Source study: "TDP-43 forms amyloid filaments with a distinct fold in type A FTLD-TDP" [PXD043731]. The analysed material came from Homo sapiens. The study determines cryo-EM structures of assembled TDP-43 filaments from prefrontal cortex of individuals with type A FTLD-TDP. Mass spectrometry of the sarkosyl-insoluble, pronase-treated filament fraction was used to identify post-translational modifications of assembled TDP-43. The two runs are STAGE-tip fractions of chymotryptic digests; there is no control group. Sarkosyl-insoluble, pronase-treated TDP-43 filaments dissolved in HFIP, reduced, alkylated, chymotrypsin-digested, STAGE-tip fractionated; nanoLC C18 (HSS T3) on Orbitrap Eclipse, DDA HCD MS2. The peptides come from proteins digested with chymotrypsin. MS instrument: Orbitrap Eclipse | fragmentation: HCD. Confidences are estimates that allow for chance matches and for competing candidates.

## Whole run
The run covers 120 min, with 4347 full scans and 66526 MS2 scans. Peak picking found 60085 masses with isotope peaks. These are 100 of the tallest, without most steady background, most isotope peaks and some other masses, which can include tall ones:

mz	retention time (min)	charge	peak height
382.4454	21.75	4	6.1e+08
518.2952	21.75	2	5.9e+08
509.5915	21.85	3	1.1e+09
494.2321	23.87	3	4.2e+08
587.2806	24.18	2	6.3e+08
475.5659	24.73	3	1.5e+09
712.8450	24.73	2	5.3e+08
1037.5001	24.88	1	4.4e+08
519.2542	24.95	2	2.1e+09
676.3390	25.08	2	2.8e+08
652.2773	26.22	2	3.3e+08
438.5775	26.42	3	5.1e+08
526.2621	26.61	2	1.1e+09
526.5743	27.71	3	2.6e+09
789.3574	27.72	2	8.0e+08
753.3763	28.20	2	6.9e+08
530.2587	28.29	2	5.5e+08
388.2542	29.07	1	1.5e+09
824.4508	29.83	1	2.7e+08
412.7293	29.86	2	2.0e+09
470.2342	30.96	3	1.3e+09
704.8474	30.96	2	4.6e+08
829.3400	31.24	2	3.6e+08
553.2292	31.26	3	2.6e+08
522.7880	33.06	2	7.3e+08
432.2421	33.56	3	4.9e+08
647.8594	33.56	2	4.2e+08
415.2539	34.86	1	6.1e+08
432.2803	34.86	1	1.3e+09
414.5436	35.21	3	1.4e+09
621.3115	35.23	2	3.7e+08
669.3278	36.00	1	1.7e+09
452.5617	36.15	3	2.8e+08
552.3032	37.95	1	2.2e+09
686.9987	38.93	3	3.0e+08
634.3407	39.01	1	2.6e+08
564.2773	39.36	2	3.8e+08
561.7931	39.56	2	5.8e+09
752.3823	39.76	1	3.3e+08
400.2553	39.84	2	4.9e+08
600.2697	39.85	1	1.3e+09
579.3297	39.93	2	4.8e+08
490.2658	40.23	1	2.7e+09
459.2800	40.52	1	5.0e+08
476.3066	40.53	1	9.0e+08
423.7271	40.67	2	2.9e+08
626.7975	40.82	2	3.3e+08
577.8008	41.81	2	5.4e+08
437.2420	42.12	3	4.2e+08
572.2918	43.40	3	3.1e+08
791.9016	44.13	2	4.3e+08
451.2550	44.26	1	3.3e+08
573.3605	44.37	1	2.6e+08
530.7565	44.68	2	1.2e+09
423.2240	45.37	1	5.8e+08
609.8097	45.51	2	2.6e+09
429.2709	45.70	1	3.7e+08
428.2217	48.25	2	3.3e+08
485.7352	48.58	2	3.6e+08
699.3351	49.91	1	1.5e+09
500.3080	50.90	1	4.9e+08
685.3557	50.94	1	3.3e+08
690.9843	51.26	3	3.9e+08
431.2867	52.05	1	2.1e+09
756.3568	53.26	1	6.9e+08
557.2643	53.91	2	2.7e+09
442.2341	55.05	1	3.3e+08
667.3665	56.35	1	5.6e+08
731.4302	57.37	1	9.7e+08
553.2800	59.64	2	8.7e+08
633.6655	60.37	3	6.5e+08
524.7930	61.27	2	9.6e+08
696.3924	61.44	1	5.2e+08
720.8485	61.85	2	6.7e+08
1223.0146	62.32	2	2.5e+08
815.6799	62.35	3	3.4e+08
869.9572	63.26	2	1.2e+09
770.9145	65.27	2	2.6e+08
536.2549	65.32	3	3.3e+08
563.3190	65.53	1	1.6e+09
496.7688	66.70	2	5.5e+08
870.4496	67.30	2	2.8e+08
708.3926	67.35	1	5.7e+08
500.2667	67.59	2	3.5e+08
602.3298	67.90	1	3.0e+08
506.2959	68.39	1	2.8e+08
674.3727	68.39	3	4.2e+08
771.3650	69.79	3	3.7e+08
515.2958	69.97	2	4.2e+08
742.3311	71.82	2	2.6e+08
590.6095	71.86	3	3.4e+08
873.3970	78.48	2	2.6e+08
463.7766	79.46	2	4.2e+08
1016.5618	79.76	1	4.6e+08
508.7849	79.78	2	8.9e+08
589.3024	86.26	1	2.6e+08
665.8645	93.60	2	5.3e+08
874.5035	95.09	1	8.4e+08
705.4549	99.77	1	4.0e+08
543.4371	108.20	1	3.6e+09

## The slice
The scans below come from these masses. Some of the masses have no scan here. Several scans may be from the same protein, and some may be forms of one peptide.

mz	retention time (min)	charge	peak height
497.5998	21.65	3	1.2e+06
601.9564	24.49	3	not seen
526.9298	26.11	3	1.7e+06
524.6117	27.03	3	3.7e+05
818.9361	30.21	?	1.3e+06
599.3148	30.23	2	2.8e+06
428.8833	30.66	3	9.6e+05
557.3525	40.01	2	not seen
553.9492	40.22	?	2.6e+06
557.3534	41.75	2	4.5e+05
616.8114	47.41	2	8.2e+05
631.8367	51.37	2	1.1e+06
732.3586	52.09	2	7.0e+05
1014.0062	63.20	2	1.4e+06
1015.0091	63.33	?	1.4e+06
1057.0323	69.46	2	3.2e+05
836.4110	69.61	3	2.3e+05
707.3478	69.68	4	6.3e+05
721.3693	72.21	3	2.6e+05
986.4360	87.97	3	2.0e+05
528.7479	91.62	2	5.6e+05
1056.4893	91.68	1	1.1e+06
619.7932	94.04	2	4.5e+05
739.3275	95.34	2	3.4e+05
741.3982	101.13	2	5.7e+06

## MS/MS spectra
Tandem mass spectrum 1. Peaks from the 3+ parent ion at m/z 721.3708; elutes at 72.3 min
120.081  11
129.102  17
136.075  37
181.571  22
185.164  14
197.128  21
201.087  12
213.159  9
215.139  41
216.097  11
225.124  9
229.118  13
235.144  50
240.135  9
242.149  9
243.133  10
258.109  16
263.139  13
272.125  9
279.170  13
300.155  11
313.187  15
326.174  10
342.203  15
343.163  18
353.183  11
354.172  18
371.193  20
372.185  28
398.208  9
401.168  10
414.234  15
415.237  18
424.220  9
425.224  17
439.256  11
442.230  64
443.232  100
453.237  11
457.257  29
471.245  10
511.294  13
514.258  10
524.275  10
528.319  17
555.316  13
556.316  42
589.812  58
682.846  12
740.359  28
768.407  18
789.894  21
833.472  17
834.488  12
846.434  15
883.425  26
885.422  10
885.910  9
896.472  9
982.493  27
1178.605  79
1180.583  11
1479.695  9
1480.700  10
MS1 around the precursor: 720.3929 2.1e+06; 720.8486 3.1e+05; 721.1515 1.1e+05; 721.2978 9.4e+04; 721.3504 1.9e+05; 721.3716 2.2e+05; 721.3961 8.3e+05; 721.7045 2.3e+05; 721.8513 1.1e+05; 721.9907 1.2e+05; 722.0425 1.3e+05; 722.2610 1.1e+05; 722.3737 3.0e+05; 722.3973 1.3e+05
Peptide: EIEVLVDADPVVDSSQKRY [0.99]
From: Cytosolic acyl coenzyme A thioester hydrolase (ACOT7, O00154)
What each peak is: 768.41 y6 | 883.43 y7 | 982.49 y8 | 1178.61 y10 | 589.81 y10 2+ | 682.85 y12 2+ | 1479.70 y13 | 740.36 y13 2+ | 789.89 y14 2+ | 846.43 y15 2+ | 243.13 b2 | 471.25 b4 | 225.12 b2-H2O | 354.17 b3-H2O | 453.24 b4-H2O | 215.14 a2 | 342.20 int(IEV) | 401.17 int(VDAD) | 136.08 imm. Y | 1480.70 y13 iso1

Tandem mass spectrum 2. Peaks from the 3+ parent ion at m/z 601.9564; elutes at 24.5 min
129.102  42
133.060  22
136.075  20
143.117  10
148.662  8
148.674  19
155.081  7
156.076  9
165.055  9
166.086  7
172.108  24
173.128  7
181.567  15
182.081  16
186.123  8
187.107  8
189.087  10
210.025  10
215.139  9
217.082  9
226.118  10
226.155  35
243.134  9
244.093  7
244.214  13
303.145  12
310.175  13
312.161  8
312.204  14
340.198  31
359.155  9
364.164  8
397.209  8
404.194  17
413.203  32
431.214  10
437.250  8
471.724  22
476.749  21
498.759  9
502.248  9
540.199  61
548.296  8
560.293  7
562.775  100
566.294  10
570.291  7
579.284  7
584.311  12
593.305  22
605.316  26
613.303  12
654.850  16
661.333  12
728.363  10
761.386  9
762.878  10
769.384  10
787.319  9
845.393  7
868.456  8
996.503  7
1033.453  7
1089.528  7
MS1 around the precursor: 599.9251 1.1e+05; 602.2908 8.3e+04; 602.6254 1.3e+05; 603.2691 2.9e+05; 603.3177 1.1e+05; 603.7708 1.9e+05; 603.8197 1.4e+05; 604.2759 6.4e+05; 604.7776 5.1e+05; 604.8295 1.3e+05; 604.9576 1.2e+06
Peptide: TSKHSVEVQVNVM(ox)SEN [0.99]
From: Cytosolic acyl coenzyme A thioester hydrolase (ACOT7, O00154)
What each peak is: 133.06 y1 | 189.09 b2 | 769.38 b7 | 868.46 b8 | 996.50 b9 | 498.76 b9 2+ | 548.30 b10 2+ | 605.32 b11 2+ | 654.85 b12 2+ | 728.36 b13 2+ | 244.09 y2-H2O | 312.16 b6-NH3 2+ | 762.88 b14-H2O 2+

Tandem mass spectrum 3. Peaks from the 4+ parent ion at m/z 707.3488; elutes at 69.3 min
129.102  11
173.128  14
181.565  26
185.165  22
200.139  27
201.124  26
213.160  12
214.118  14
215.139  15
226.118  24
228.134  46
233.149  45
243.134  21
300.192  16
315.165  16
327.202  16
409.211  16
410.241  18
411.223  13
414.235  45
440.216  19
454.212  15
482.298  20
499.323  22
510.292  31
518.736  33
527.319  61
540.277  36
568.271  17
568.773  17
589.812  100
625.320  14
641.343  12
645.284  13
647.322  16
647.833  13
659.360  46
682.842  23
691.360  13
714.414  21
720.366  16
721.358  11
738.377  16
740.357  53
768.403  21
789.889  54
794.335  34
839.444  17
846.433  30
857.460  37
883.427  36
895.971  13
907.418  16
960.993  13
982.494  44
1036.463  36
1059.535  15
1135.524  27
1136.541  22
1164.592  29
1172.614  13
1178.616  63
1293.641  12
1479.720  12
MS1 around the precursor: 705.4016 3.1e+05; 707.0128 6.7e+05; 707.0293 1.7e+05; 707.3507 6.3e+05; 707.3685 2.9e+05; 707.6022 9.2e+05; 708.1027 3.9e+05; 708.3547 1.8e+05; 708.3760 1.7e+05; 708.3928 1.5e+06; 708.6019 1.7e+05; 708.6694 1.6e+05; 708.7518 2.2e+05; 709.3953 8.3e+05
Relative to scan 1, this peptide measures about 664.28 Da heavier. Recurring here: scan 1's y8, y10, y10 2+, y12 2+, y13, y13 2+, y14 2+ and y15 2+. Moved by the same mass: scan 1's b2 to 907.42 (b8 here), b4 to 1135.52 (b10 here).
Peptide: TSNKSM(ox)EIEVLVDADPVVDSSQKRY [0.99]
From: Cytosolic acyl coenzyme A thioester hydrolase (ACOT7, O00154)
What each peak is: 768.40 y6 | 883.43 y7 | 982.49 y8 | 1178.62 y10 | 589.81 y10 2+ | 1293.64 y11 | 647.32 y11 2+ | 682.84 y12 2+ | 1479.72 y13 | 740.36 y13 2+ | 789.89 y14 2+ | 846.43 y15 2+ | 895.97 y16 2+ | 794.34 b7 | 907.42 b8 | 454.21 b8 2+ | 1036.46 b9 | 518.74 b9 2+ | 1135.52 b10 | 568.27 b10 2+ | 185.17 int(VL-CO) | 213.16 int(VL) | 215.14 int(EI-CO) | 243.13 int(EI) | 411.22 int(DPVV) | 568.77 b10 2+ iso1

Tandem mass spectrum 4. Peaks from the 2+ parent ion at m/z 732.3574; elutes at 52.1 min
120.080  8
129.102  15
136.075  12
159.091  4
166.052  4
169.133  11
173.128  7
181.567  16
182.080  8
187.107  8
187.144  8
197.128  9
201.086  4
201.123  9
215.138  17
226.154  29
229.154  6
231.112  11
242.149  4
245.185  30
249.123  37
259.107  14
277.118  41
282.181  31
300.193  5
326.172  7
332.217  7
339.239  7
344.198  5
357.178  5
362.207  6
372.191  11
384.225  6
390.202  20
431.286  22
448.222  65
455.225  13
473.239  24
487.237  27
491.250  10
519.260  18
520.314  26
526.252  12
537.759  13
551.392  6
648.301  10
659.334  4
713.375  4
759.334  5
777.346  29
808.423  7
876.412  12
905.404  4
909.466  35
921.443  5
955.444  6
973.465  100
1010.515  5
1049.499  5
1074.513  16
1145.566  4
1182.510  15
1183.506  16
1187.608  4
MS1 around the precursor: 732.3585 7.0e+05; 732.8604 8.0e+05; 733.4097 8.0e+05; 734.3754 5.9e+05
Peptide: EFLTPVEEAPKGM(ox) [0.98]
From: Rho GDP-dissociation inhibitor 1 (ARHGDIA, P52565) (or a close relative)
What each peak is: 166.05 y1 | 448.22 y4 | 519.26 y5 | 648.30 y6 | 777.35 y7 | 876.41 y8 | 973.47 y9 | 487.24 y9 2+ | 1074.51 y10 | 537.76 y10 2+ | 1187.61 y11 | 277.12 b2 | 390.20 b3 | 491.25 b4 | 384.23 y4-CH4SO | 759.33 y7-H2O | 909.47 y9-CH4SO | 1010.52 y10-CH4SO | 259.11 b2-H2O | 372.19 b3-H2O | 473.24 b4-H2O | 249.12 a2 | 362.21 a3 | 169.13 int(PV-CO) | 187.14 int(LT-CO) | 197.13 int(PV) | 201.09 int(EA) | 215.14 int(LT) | 226.15 int(PK) | 326.17 int(PVE) | 526.25 int(PVEEA) | 120.08 imm. F

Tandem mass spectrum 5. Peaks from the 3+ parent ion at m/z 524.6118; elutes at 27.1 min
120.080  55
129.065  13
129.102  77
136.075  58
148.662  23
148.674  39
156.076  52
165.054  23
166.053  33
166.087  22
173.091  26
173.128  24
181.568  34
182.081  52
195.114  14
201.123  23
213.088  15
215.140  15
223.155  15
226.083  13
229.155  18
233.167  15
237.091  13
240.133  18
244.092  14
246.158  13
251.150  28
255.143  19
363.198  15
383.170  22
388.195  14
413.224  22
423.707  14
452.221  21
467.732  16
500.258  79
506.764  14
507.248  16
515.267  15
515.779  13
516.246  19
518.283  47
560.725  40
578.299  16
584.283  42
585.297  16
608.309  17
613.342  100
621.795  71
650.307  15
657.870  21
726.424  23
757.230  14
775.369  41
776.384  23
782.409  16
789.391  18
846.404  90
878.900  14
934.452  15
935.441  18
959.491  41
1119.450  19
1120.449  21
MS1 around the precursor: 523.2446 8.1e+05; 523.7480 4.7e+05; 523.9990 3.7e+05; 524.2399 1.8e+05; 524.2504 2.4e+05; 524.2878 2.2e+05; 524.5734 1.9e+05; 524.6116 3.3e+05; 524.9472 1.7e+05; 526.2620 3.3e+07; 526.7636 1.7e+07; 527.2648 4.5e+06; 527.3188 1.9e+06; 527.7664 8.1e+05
Peptide: KM(ox)IEEAGAIISTRH [0.99]
From: Cytosolic acyl coenzyme A thioester hydrolase (ACOT7, O00154)
What each peak is: 156.08 y1 | 413.22 y3 | 500.26 y4 | 613.34 y5 | 726.42 y6 | 195.11 b3 2+ | 775.37 b7 | 846.40 b8 | 423.71 b8 2+ | 959.49 b9 | 782.41 b8-CH4SO

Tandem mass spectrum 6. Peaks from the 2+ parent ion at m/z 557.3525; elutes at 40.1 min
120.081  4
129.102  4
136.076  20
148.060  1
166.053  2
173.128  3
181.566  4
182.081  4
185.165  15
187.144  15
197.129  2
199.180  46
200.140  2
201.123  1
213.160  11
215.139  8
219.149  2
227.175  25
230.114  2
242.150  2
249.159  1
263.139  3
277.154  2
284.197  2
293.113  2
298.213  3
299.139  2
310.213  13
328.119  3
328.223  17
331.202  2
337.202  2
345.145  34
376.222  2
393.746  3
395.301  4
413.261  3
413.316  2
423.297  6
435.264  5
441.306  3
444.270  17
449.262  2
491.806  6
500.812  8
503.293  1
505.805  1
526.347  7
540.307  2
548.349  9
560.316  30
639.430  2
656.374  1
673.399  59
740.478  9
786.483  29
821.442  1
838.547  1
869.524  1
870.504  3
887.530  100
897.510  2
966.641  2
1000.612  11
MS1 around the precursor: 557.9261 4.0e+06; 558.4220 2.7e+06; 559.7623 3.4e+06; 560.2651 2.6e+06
Peptide: ILTIIGRAKE [0.99]
From: Protein lifeguard 1 (GRINA, Q7Z429)
What each peak is: 148.06 y1 | 503.29 y4 | 560.32 y5 | 673.40 y6 | 337.20 y6 2+ | 786.48 y7 | 393.75 y7 2+ | 887.53 y8 | 444.27 y8 2+ | 1000.61 y9 | 500.81 y9 2+ | 227.18 b2 | 328.22 b3 | 441.31 b4 | 838.55 b8 | 966.64 b9 | 656.37 y6-NH3 | 869.52 y8-H2O | 870.50 y8-NH3 | 435.26 y8-H2O 2+ | 491.81 y9-H2O 2+ | 310.21 b3-H2O | 423.30 b4-H2O | 199.18 a2 | 548.35 p-H2O 2+ | 187.14 int(LT-CO) | 197.13 int(LT-H2O) | 200.14 int(AK) | 215.14 int(LT) | 284.20 int(IIG) | 413.26 int(GRAK)

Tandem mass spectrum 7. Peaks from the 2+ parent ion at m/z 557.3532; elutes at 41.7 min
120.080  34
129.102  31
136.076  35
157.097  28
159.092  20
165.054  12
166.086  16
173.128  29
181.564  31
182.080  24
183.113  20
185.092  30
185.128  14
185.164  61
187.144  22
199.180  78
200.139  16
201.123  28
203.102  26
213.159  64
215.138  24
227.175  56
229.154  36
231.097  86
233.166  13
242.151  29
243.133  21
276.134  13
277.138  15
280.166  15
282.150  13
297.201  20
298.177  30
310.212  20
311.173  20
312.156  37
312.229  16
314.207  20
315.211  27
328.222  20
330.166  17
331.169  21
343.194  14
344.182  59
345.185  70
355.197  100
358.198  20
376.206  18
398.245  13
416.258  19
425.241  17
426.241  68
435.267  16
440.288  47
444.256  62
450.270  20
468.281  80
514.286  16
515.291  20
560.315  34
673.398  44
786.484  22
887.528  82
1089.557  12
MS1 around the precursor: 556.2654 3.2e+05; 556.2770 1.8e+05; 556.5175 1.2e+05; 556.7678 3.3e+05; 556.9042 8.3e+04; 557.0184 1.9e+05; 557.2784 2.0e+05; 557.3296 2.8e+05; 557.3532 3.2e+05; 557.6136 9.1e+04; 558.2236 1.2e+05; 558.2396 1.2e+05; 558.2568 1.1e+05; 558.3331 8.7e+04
Same precursor as scan 6, but 2 min later. Shared peaks include scan 6's b2, b3, y5, y6, y7 and y8.
Peptide: ILTIIGRAKE [0.90]
From: Protein lifeguard 1 (GRINA, Q7Z429)
What each peak is: 560.32 y5 | 673.40 y6 | 786.48 y7 | 887.53 y8 | 227.18 b2 | 328.22 b3 | 330.17 y3-NH3 | 435.27 y8-H2O 2+ | 310.21 b3-H2O | 199.18 a2

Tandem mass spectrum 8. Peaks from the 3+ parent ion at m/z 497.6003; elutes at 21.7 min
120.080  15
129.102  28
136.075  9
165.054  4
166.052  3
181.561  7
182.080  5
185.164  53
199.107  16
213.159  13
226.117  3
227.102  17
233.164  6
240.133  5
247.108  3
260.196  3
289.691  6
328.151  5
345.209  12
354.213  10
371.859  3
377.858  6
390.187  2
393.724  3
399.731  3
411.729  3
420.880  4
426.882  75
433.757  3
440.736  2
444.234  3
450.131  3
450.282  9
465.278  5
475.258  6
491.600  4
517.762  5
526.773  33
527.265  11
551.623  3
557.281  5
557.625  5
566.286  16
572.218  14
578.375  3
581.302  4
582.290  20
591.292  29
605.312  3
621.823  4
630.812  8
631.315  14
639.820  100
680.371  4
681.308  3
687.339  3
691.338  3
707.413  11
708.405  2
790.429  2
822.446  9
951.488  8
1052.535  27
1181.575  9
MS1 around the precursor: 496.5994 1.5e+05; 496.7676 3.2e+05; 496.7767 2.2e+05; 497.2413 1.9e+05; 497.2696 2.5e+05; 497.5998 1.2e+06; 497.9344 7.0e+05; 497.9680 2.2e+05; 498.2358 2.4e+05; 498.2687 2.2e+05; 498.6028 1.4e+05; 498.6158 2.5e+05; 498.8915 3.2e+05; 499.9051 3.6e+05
Peptide: LVPETEDEKKRF [0.99]
From: Cytosolic acyl coenzyme A thioester hydrolase (ACOT7, O00154)
What each peak is: 450.28 y3 | 578.38 y4 | 289.69 y4 2+ | 707.41 y5 | 354.21 y5 2+ | 822.45 y6 | 411.73 y6 2+ | 951.49 y7 | 1052.54 y8 | 526.77 y8 2+ | 1181.58 y9 | 591.29 y9 2+ | 639.82 y10 2+ | 426.88 y10 3+ | 213.16 b2 | 345.21 y5-H2O 2+ | 517.76 y8-H2O 2+ | 582.29 y9-H2O 2+ | 630.81 y10-H2O 2+ | 185.16 a2 | 491.60 p-H2O 3+ | 199.11 int(PE-CO) | 227.10 int(PE) | 328.15 int(PET) | 572.22 int(PETED) | 120.08 imm. F

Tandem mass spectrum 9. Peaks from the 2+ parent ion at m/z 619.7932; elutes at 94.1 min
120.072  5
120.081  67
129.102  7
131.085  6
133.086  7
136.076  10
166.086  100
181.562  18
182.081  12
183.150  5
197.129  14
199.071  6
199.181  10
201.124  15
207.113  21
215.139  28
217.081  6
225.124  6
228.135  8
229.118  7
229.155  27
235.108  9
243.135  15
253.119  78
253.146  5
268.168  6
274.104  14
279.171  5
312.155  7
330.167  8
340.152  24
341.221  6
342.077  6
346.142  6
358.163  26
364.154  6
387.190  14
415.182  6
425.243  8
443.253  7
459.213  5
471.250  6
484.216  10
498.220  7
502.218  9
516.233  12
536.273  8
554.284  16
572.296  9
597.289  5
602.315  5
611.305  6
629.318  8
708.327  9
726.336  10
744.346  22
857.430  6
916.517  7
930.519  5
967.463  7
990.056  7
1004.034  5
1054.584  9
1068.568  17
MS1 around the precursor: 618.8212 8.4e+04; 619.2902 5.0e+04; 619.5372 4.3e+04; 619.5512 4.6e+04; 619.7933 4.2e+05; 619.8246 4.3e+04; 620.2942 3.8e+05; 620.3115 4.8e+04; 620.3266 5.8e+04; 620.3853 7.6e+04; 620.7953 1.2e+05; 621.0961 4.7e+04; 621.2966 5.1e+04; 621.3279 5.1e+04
Peptide: ELDLTGDLESF [0.99]
From: Rho GDP-dissociation inhibitor 1 (ARHGDIA, P52565)
What each peak is: 166.09 y1 | 253.12 y2 | 243.14 b2 | 358.16 b3 | 471.25 b4 | 572.30 b5 | 629.32 b6 | 744.35 b7 | 857.43 b8 | 235.11 y2-H2O | 364.15 y3-H2O | 225.12 b2-H2O | 340.15 b3-H2O | 554.28 b5-H2O | 611.31 b6-H2O | 726.34 b7-H2O | 215.14 a2 | 330.17 a3 | 443.25 a4 | 199.07 int(ES-H2O) | 201.12 int(LD-CO) | 217.08 int(ES) | 229.12 int(LD) | 274.10 int(TGD) | 387.19 int(DLTG) | 415.18 int(GDLE) | 120.08 imm. F

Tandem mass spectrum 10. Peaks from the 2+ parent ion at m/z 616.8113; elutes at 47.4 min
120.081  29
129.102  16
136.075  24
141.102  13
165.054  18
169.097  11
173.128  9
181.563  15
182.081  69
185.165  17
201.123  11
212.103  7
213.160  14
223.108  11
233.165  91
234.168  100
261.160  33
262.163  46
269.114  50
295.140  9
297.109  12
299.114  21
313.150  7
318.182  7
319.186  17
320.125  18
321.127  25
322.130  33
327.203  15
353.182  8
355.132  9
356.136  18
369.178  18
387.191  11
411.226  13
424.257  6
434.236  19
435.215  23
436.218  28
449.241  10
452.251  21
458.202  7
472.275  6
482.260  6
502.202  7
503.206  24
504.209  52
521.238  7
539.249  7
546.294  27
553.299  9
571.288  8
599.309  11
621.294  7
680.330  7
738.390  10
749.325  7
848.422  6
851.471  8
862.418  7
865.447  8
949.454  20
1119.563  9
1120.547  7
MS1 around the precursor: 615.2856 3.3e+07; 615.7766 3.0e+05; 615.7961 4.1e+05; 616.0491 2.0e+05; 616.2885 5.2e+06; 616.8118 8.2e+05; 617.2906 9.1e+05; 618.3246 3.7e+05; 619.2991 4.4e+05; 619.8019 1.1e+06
Peptide: VLNPEPNTVSY [0.99]
From: Cytosolic acyl coenzyme A thioester hydrolase (ACOT7, O00154) (or a close relative)
What each peak is: 182.08 y1 | 269.11 y2 | 680.33 y6 | 213.16 b2 | 327.20 b3 | 424.26 b4 | 553.30 b5 | 865.45 b8 | 848.42 b8-NH3 | 185.17 a2 | 136.08 imm. Y

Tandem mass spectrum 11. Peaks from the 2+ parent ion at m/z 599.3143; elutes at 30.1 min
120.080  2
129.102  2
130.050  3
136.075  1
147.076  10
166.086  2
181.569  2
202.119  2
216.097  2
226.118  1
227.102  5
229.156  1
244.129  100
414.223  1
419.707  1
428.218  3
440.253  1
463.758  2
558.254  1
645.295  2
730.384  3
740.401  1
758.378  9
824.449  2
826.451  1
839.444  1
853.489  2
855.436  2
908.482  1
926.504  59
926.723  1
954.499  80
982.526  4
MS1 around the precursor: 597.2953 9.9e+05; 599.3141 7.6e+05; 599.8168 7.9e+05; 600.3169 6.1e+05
Peptide: SQEGRSLPVPQ [0.98]
From: Cytosolic acyl coenzyme A thioester hydrolase (ACOT7, O00154)
What each peak is: 147.08 y1 | 244.13 y2 | 440.25 y4 | 853.49 y8 | 982.53 y9 | 216.10 b2 | 645.30 b6 | 758.38 b7 | 855.44 b8 | 428.22 b8 2+ | 954.50 b9 | 130.05 y1-NH3 | 226.12 y2-H2O | 227.10 y2-NH3 | 419.71 b8-NH3 2+ | 730.38 a7 | 926.50 a9

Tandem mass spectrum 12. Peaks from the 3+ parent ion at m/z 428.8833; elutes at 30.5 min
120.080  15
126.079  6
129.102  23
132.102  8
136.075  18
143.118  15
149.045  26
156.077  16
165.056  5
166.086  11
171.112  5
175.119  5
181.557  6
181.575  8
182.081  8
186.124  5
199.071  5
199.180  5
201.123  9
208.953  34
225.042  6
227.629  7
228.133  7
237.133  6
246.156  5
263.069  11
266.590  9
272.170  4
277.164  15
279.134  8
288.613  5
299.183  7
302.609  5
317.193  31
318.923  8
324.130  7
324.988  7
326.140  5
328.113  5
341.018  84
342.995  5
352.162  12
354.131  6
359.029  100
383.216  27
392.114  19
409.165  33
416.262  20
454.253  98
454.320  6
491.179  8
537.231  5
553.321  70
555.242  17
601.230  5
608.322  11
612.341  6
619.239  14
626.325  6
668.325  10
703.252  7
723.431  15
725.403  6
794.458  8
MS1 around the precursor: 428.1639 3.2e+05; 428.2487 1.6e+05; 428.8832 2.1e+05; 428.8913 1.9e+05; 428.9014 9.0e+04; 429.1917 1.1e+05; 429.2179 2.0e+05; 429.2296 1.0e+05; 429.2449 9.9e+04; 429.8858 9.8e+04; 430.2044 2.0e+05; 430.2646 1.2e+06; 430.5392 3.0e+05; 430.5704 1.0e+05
Peptide: M(ox)DEVAGIVAARH [0.99]
From: Cytosolic acyl coenzyme A thioester hydrolase (ACOT7, O00154)
What each peak is: 156.08 y1 | 383.22 y3 | 454.25 y4 | 227.63 y4 2+ | 553.32 y5 | 277.16 y5 2+ | 723.43 y7 | 794.46 y8 | 263.07 b2 | 392.11 b3 | 491.18 b4 | 619.24 b6 | 199.07 b2-CH4SO | 328.11 b3-CH4SO | 555.24 b6-CH4SO | 601.23 b6-H2O | 668.33 b7-CH4SO | 228.13 int(VAG) | 299.18 int(AAR)

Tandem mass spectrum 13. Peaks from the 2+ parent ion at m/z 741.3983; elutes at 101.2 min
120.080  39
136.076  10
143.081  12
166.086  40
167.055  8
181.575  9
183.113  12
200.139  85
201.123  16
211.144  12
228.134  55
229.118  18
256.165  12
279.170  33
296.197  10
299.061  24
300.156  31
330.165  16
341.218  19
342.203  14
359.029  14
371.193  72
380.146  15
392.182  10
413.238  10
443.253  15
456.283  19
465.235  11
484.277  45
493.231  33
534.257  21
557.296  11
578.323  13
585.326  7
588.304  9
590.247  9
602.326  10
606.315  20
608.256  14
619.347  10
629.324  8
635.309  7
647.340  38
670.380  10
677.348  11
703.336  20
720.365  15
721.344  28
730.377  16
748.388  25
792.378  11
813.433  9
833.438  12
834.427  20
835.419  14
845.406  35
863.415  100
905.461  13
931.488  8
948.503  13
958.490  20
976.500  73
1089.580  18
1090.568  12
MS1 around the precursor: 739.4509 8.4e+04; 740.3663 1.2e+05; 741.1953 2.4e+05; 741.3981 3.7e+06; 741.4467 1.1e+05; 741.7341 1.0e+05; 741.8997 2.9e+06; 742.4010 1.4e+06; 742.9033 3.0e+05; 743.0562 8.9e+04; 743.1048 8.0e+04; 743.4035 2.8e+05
Peptide: AALN(deam)LYTDIINIF [0.99]
From: Protein lifeguard 1 (GRINA, Q7Z429)
What each peak is: 166.09 y1 | 279.17 y2 | 143.08 b2 | 256.17 b3 | 371.19 b4 | 484.28 b5 | 647.34 b6 | 748.39 b7 | 863.42 b8 | 976.50 b9 | 1089.58 b10 | 629.32 b6-H2O | 730.38 b7-H2O | 845.41 b8-H2O | 958.49 b9-H2O | 456.28 a5 | 619.35 a6 | 835.42 a8 | 948.50 a9 | 200.14 int(IN-CO) | 201.12 int(LN(deam)-CO) | 228.13 int(IN) | 229.12 int(LN(deam)) | 300.16 int(ALN(deam)) | 330.17 int(TDI) | 341.22 int(IIN) | 342.20 int(LN(deam)L) | 380.15 int(YTD) | 392.18 int(N(deam)LY) | 413.24 int(ALN(deam)L) | 443.25 int(TDII) | 493.23 int(N(deam)LYT) | 120.08 imm. F | 136.08 imm. Y

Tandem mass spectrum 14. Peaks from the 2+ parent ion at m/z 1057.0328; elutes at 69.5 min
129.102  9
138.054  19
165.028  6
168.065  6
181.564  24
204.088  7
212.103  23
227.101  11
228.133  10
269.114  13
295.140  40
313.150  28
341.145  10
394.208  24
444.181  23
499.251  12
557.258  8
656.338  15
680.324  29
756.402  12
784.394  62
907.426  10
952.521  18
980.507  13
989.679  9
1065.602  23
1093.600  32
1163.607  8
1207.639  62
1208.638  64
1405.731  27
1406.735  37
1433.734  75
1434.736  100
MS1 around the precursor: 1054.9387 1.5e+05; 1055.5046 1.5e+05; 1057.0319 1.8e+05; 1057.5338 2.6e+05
Relative to scan 10, the neutral mass is about 880.44 Da heavier. The peaks in common include that scan's y2 and y6. Moved by the same mass: scan 10's b2 to 1093.60 (b10 here), b3 to 1207.64 (b11 here), b5 to 1433.73 (b13 here).
Peptide: RN(deam)GDIVQPVLNPEPNTVSY [0.95]
From: Cytosolic acyl coenzyme A thioester hydrolase (ACOT7, O00154) (or a close relative)
What each peak is: 269.11 y2 | 680.32 y6 | 444.18 b4 | 557.26 b5 | 656.34 b6 | 784.39 b7 | 980.51 b9 | 1093.60 b10 | 1207.64 b11 | 1433.73 b13 | 756.40 a7 | 952.52 a9 | 1065.60 a10 | 1405.73 a13 | 295.14 int(PNT-H2O) | 313.15 int(PNT) | 341.15 int(NPE) | 499.25 int(PNTVS) | 1208.64 b11 iso1 | 1406.74 a13 iso1 | 1434.74 b13 iso1

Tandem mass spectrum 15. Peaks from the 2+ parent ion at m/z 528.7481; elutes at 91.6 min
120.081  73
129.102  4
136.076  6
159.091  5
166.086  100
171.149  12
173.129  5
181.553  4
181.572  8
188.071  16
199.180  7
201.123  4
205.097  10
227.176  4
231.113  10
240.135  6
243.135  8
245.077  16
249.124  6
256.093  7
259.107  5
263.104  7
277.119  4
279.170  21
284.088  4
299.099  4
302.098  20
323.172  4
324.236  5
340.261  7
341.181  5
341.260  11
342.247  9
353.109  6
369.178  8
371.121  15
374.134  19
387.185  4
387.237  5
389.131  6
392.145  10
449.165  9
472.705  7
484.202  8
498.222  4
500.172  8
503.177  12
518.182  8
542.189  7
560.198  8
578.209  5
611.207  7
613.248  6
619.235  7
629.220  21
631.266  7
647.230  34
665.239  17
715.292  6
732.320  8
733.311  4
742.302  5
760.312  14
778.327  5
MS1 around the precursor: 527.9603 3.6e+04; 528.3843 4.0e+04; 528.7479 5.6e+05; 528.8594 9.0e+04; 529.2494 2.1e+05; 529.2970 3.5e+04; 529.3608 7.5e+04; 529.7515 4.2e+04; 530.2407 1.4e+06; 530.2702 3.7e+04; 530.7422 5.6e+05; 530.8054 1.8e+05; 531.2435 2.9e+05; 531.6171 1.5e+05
Peptide: EFDEGSIIF [0.99]
From: ATP synthase F(1) complex subunit gamma, mitochondrial (ATP5F1C, P36542)
What each peak is: 166.09 y1 | 279.17 y2 | 277.12 b2 | 392.15 b3 | 578.21 b5 | 665.24 b6 | 778.33 b7 | 259.11 b2-H2O | 374.13 b3-H2O | 503.18 b4-H2O | 560.20 b5-H2O | 647.23 b6-H2O | 760.31 b7-H2O | 249.12 a2 | 173.13 int(SI-CO) | 199.18 int(II-CO) | 201.12 int(SI) | 227.18 int(II) | 245.08 int(DE) | 263.10 int(FD) | 284.09 int(DEG-H2O) | 302.10 int(DEG) | 387.19 int(EGSI) | 389.13 int(DEGS) | 449.17 int(FDEG) | 120.08 imm. F

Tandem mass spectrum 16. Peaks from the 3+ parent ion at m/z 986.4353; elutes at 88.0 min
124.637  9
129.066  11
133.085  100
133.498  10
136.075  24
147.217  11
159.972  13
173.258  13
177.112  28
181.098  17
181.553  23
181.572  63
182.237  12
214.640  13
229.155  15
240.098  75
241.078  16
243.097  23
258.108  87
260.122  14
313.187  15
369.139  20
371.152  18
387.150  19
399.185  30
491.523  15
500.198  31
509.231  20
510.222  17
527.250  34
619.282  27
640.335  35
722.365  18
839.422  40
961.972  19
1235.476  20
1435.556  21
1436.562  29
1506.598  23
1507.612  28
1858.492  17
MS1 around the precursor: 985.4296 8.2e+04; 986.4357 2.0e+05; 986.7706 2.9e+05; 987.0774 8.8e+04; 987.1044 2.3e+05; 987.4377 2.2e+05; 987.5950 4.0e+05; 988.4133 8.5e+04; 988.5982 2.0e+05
Peptide: (ac)-AEQEPTAEQLAQIAAENEEDEHSVNY [0.35] / another sequence or form [0.65]
From: Rho GDP-dissociation inhibitor 1 (ARHGDIA, P52565), if the peptide is right
What each peak is: 619.28 y5 | 1235.48 y10 | 1435.56 y12 | 1506.60 y13 | 243.10 b2 | 371.15 b3 | 500.20 b4 | 136.08 imm. Y | 1436.56 y12 iso1 | 1507.61 y13 iso1

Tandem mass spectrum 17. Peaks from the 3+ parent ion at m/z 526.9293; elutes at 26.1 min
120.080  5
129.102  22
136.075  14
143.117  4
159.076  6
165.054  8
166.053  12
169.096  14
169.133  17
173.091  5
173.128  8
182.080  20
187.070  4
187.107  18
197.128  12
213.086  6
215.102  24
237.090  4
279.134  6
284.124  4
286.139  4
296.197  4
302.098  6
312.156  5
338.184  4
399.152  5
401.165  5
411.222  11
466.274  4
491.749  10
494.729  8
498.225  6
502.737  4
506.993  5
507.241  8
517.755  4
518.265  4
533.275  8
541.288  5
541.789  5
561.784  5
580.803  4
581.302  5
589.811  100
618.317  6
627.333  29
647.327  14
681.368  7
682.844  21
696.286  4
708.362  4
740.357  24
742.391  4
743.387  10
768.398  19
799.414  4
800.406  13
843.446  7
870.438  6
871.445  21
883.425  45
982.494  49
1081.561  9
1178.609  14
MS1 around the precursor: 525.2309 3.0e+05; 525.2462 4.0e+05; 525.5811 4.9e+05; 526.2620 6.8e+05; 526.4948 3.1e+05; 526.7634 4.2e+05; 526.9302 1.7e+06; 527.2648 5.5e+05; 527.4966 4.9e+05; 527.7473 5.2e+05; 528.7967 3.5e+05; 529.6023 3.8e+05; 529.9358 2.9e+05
Compared with scan 1, the neutral mass is about 583.32 Da lighter. Shared peaks include scan 1's y6, y7, y8, y10, y10 2+, y12 2+ and y13 2+.
Peptide: VDADPVVDSSQKRY [0.99]
From: Cytosolic acyl coenzyme A thioester hydrolase (ACOT7, O00154)
What each peak is: 182.08 y1 | 338.18 y2 | 466.27 y3 | 681.37 y5 | 768.40 y6 | 883.43 y7 | 982.49 y8 | 491.75 y8 2+ | 1081.56 y9 | 541.29 y9 2+ | 1178.61 y10 | 589.81 y10 2+ | 647.33 y11 2+ | 682.84 y12 2+ | 740.36 y13 2+ | 215.10 b2 | 286.14 b3 | 401.17 b4 | 498.23 b5 | 580.80 y10-H2O 2+ | 581.30 y10-NH3 2+ | 187.11 a2 | 159.08 int(DA-CO) | 169.13 int(PV-CO) | 187.07 int(DA) | 197.13 int(PV) | 213.09 int(DP) | 284.12 int(ADP) | 296.20 int(PVV) | 302.10 int(DAD) | 312.16 int(DPV) | 399.15 int(DADP) | 411.22 int(DPVV) | 136.08 imm. Y | 541.79 y9 2+ iso1

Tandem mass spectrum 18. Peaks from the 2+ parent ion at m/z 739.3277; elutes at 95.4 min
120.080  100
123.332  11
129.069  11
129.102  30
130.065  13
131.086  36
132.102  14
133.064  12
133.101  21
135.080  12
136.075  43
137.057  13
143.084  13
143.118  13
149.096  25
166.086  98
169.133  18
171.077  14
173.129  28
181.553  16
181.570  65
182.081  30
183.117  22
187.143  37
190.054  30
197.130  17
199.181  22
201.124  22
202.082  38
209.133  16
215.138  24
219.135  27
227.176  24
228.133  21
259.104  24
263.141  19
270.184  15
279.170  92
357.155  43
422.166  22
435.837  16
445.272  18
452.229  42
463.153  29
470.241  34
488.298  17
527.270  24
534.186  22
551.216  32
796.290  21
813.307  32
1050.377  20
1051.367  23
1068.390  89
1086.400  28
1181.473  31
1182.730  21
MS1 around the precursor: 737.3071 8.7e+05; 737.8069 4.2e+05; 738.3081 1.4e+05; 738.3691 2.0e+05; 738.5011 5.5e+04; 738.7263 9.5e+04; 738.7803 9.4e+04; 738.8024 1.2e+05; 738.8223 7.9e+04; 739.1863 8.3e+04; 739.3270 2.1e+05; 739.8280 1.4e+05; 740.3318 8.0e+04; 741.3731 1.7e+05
Relative to scan 15, this peptide measures about 421.16 Da heavier. Shared peaks include that scan's y1 and y2. Shifted by that mass: that scan's b3 to 813.31 (b7 here), b6 to 1086.40 (b10 here).
Peptide: NSGYEFDEGSIIF [0.99]
From: ATP synthase F(1) complex subunit gamma, mitochondrial (ATP5F1C, P36542)
What each peak is: 166.09 y1 | 279.17 y2 | 202.08 b2 | 259.10 b3 | 422.17 b4 | 551.22 b5 | 813.31 b7 | 1086.40 b10 | 534.19 b5-NH3 | 1068.39 b10-H2O | 1181.47 b11-H2O | 173.13 int(SI-CO) | 199.18 int(II-CO) | 201.12 int(SI) | 227.18 int(II) | 120.08 imm. F | 136.08 imm. Y

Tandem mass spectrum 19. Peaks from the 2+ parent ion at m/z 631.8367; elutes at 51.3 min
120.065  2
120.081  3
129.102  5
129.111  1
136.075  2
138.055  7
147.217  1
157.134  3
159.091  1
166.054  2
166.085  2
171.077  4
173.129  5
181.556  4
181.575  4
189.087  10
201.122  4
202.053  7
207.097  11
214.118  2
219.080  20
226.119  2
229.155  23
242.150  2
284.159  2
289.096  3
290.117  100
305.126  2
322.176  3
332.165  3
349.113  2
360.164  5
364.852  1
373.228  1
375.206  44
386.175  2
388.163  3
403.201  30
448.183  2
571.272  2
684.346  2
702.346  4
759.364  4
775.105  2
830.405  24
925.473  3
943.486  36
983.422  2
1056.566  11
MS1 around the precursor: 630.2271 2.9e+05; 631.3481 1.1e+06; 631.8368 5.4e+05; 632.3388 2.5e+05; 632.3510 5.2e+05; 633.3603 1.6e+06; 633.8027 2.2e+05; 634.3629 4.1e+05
Peptide: KMIEEAGAIIST [0.99]
From: Cytosolic acyl coenzyme A thioester hydrolase (ACOT7, O00154)
What each peak is: 120.07 y1 | 207.10 y2 | 373.23 b3 | 702.35 b6 | 759.36 b7 | 830.41 b8 | 943.49 b9 | 1056.57 b10 | 189.09 y2-H2O | 684.35 b6-H2O | 925.47 b9-H2O | 242.15 int(GAI)

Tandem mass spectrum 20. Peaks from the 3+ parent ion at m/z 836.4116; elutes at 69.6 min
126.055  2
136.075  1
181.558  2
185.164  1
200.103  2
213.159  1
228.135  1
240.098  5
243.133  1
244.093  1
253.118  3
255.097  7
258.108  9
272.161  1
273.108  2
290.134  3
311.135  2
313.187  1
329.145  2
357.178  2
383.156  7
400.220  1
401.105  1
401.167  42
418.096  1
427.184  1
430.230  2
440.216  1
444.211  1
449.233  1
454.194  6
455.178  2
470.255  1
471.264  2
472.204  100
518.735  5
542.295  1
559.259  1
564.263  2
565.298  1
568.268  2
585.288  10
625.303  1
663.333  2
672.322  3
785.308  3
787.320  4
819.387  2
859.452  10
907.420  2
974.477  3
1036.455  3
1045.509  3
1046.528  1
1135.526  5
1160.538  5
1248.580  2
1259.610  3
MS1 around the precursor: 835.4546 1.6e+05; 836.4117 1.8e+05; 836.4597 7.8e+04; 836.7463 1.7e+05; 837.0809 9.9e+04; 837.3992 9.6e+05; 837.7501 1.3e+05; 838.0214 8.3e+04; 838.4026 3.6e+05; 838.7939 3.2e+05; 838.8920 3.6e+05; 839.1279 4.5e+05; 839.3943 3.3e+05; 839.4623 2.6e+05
Against scan 3, the neutral mass is about 319.15 Da lighter. The peaks in common include scan 3's b8, b9, b9 2+, b10 and b10 2+. Shifted by that mass, divided by the ion's charge: scan 3's y7 to 564.26 (y5 here), y8 to 663.33 (y6 here), y10 to 859.45 (y8 here), y10 2+ to 430.23 (y8 2+ here), y11 to 974.48 (y9 here).
Peptide: TSNKSM(ox)EIEVLVDADPVVDSSQK [0.99]
From: Cytosolic acyl coenzyme A thioester hydrolase (ACOT7, O00154)
What each peak is: 449.23 y4 | 564.26 y5 | 663.33 y6 | 859.45 y8 | 430.23 y8 2+ | 974.48 y9 | 1045.51 y10 | 1160.54 y11 | 1259.61 y12 | 907.42 b8 | 1036.46 b9 | 518.74 b9 2+ | 1135.53 b10 | 568.27 b10 2+ | 559.26 b10-H2O 2+

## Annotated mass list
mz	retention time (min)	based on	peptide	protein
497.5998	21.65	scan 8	LVPETEDEKKRF	ACOT7
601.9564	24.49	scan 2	TSKHSVEVQVNVM(ox)SEN	ACOT7
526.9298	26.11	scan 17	VDADPVVDSSQKRY	ACOT7
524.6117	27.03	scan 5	KM(ox)IEEAGAIISTRH	ACOT7
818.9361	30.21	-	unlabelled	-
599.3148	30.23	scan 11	SQEGRSLPVPQ	ACOT7
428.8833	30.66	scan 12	M(ox)DEVAGIVAARH	ACOT7
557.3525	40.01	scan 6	ILTIIGRAKE	GRINA
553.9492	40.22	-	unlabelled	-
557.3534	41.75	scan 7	ILTIIGRAKE	GRINA
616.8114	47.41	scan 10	VLNPEPNTVSY	ACOT7 (or a close relative)
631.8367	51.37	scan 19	KMIEEAGAIIST	ACOT7
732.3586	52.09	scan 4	EFLTPVEEAPKGM(ox)	ARHGDIA (or a close relative)
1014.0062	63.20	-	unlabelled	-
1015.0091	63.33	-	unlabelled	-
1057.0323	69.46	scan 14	RN(deam)GDIVQPVLNPEPNTVSY	ACOT7 (or a close relative)
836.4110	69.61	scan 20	TSNKSM(ox)EIEVLVDADPVVDSSQK	ACOT7
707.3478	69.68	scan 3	TSNKSM(ox)EIEVLVDADPVVDSSQKRY	ACOT7
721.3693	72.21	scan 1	EIEVLVDADPVVDSSQKRY	ACOT7
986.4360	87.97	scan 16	(ac)-AEQEPTAEQLAQIAAENEEDEHSVNY (only a guess)	ARHGDIA, if the peptide is right
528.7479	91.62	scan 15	EFDEGSIIF	ATP5F1C
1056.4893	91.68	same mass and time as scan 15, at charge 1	EFDEGSIIF	ATP5F1C
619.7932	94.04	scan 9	ELDLTGDLESF	ARHGDIA
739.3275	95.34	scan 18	NSGYEFDEGSIIF	ATP5F1C
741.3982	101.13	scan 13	AALN(deam)LYTDIINIF	GRINA

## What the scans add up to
- Scans 1, 2, 3, 5, 8, 10, 11, 12, 14, 17, 19 and 20: 12 peptides of Cytosolic acyl coenzyme A thioester hydrolase (ACOT7, O00154). These scans cover residues 78-91, 131-146, 207-225, 254-265, 299-323 and 336-358 of its 380 residues. 2 of the peptides could also come from a close relative.
- Scans 4 and 9: 2 peptides of Rho GDP-dissociation inhibitor 1 (ARHGDIA, P52565). These scans cover residues 87-97 and 157-169 of its 204 residues. 1 of the peptides could also come from a close relative. Scan 16 may belong here too.
- Scans 6, 7 and 13: 2 peptides of Protein lifeguard 1 (GRINA, Q7Z429). These scans cover residues 347-359 and 362-371 of its 371 residues.
- Scans 15 and 18: 2 peptides of ATP synthase F(1) complex subunit gamma, mitochondrial (ATP5F1C, P36542). These scans cover residues 175-187 of its 298 residues.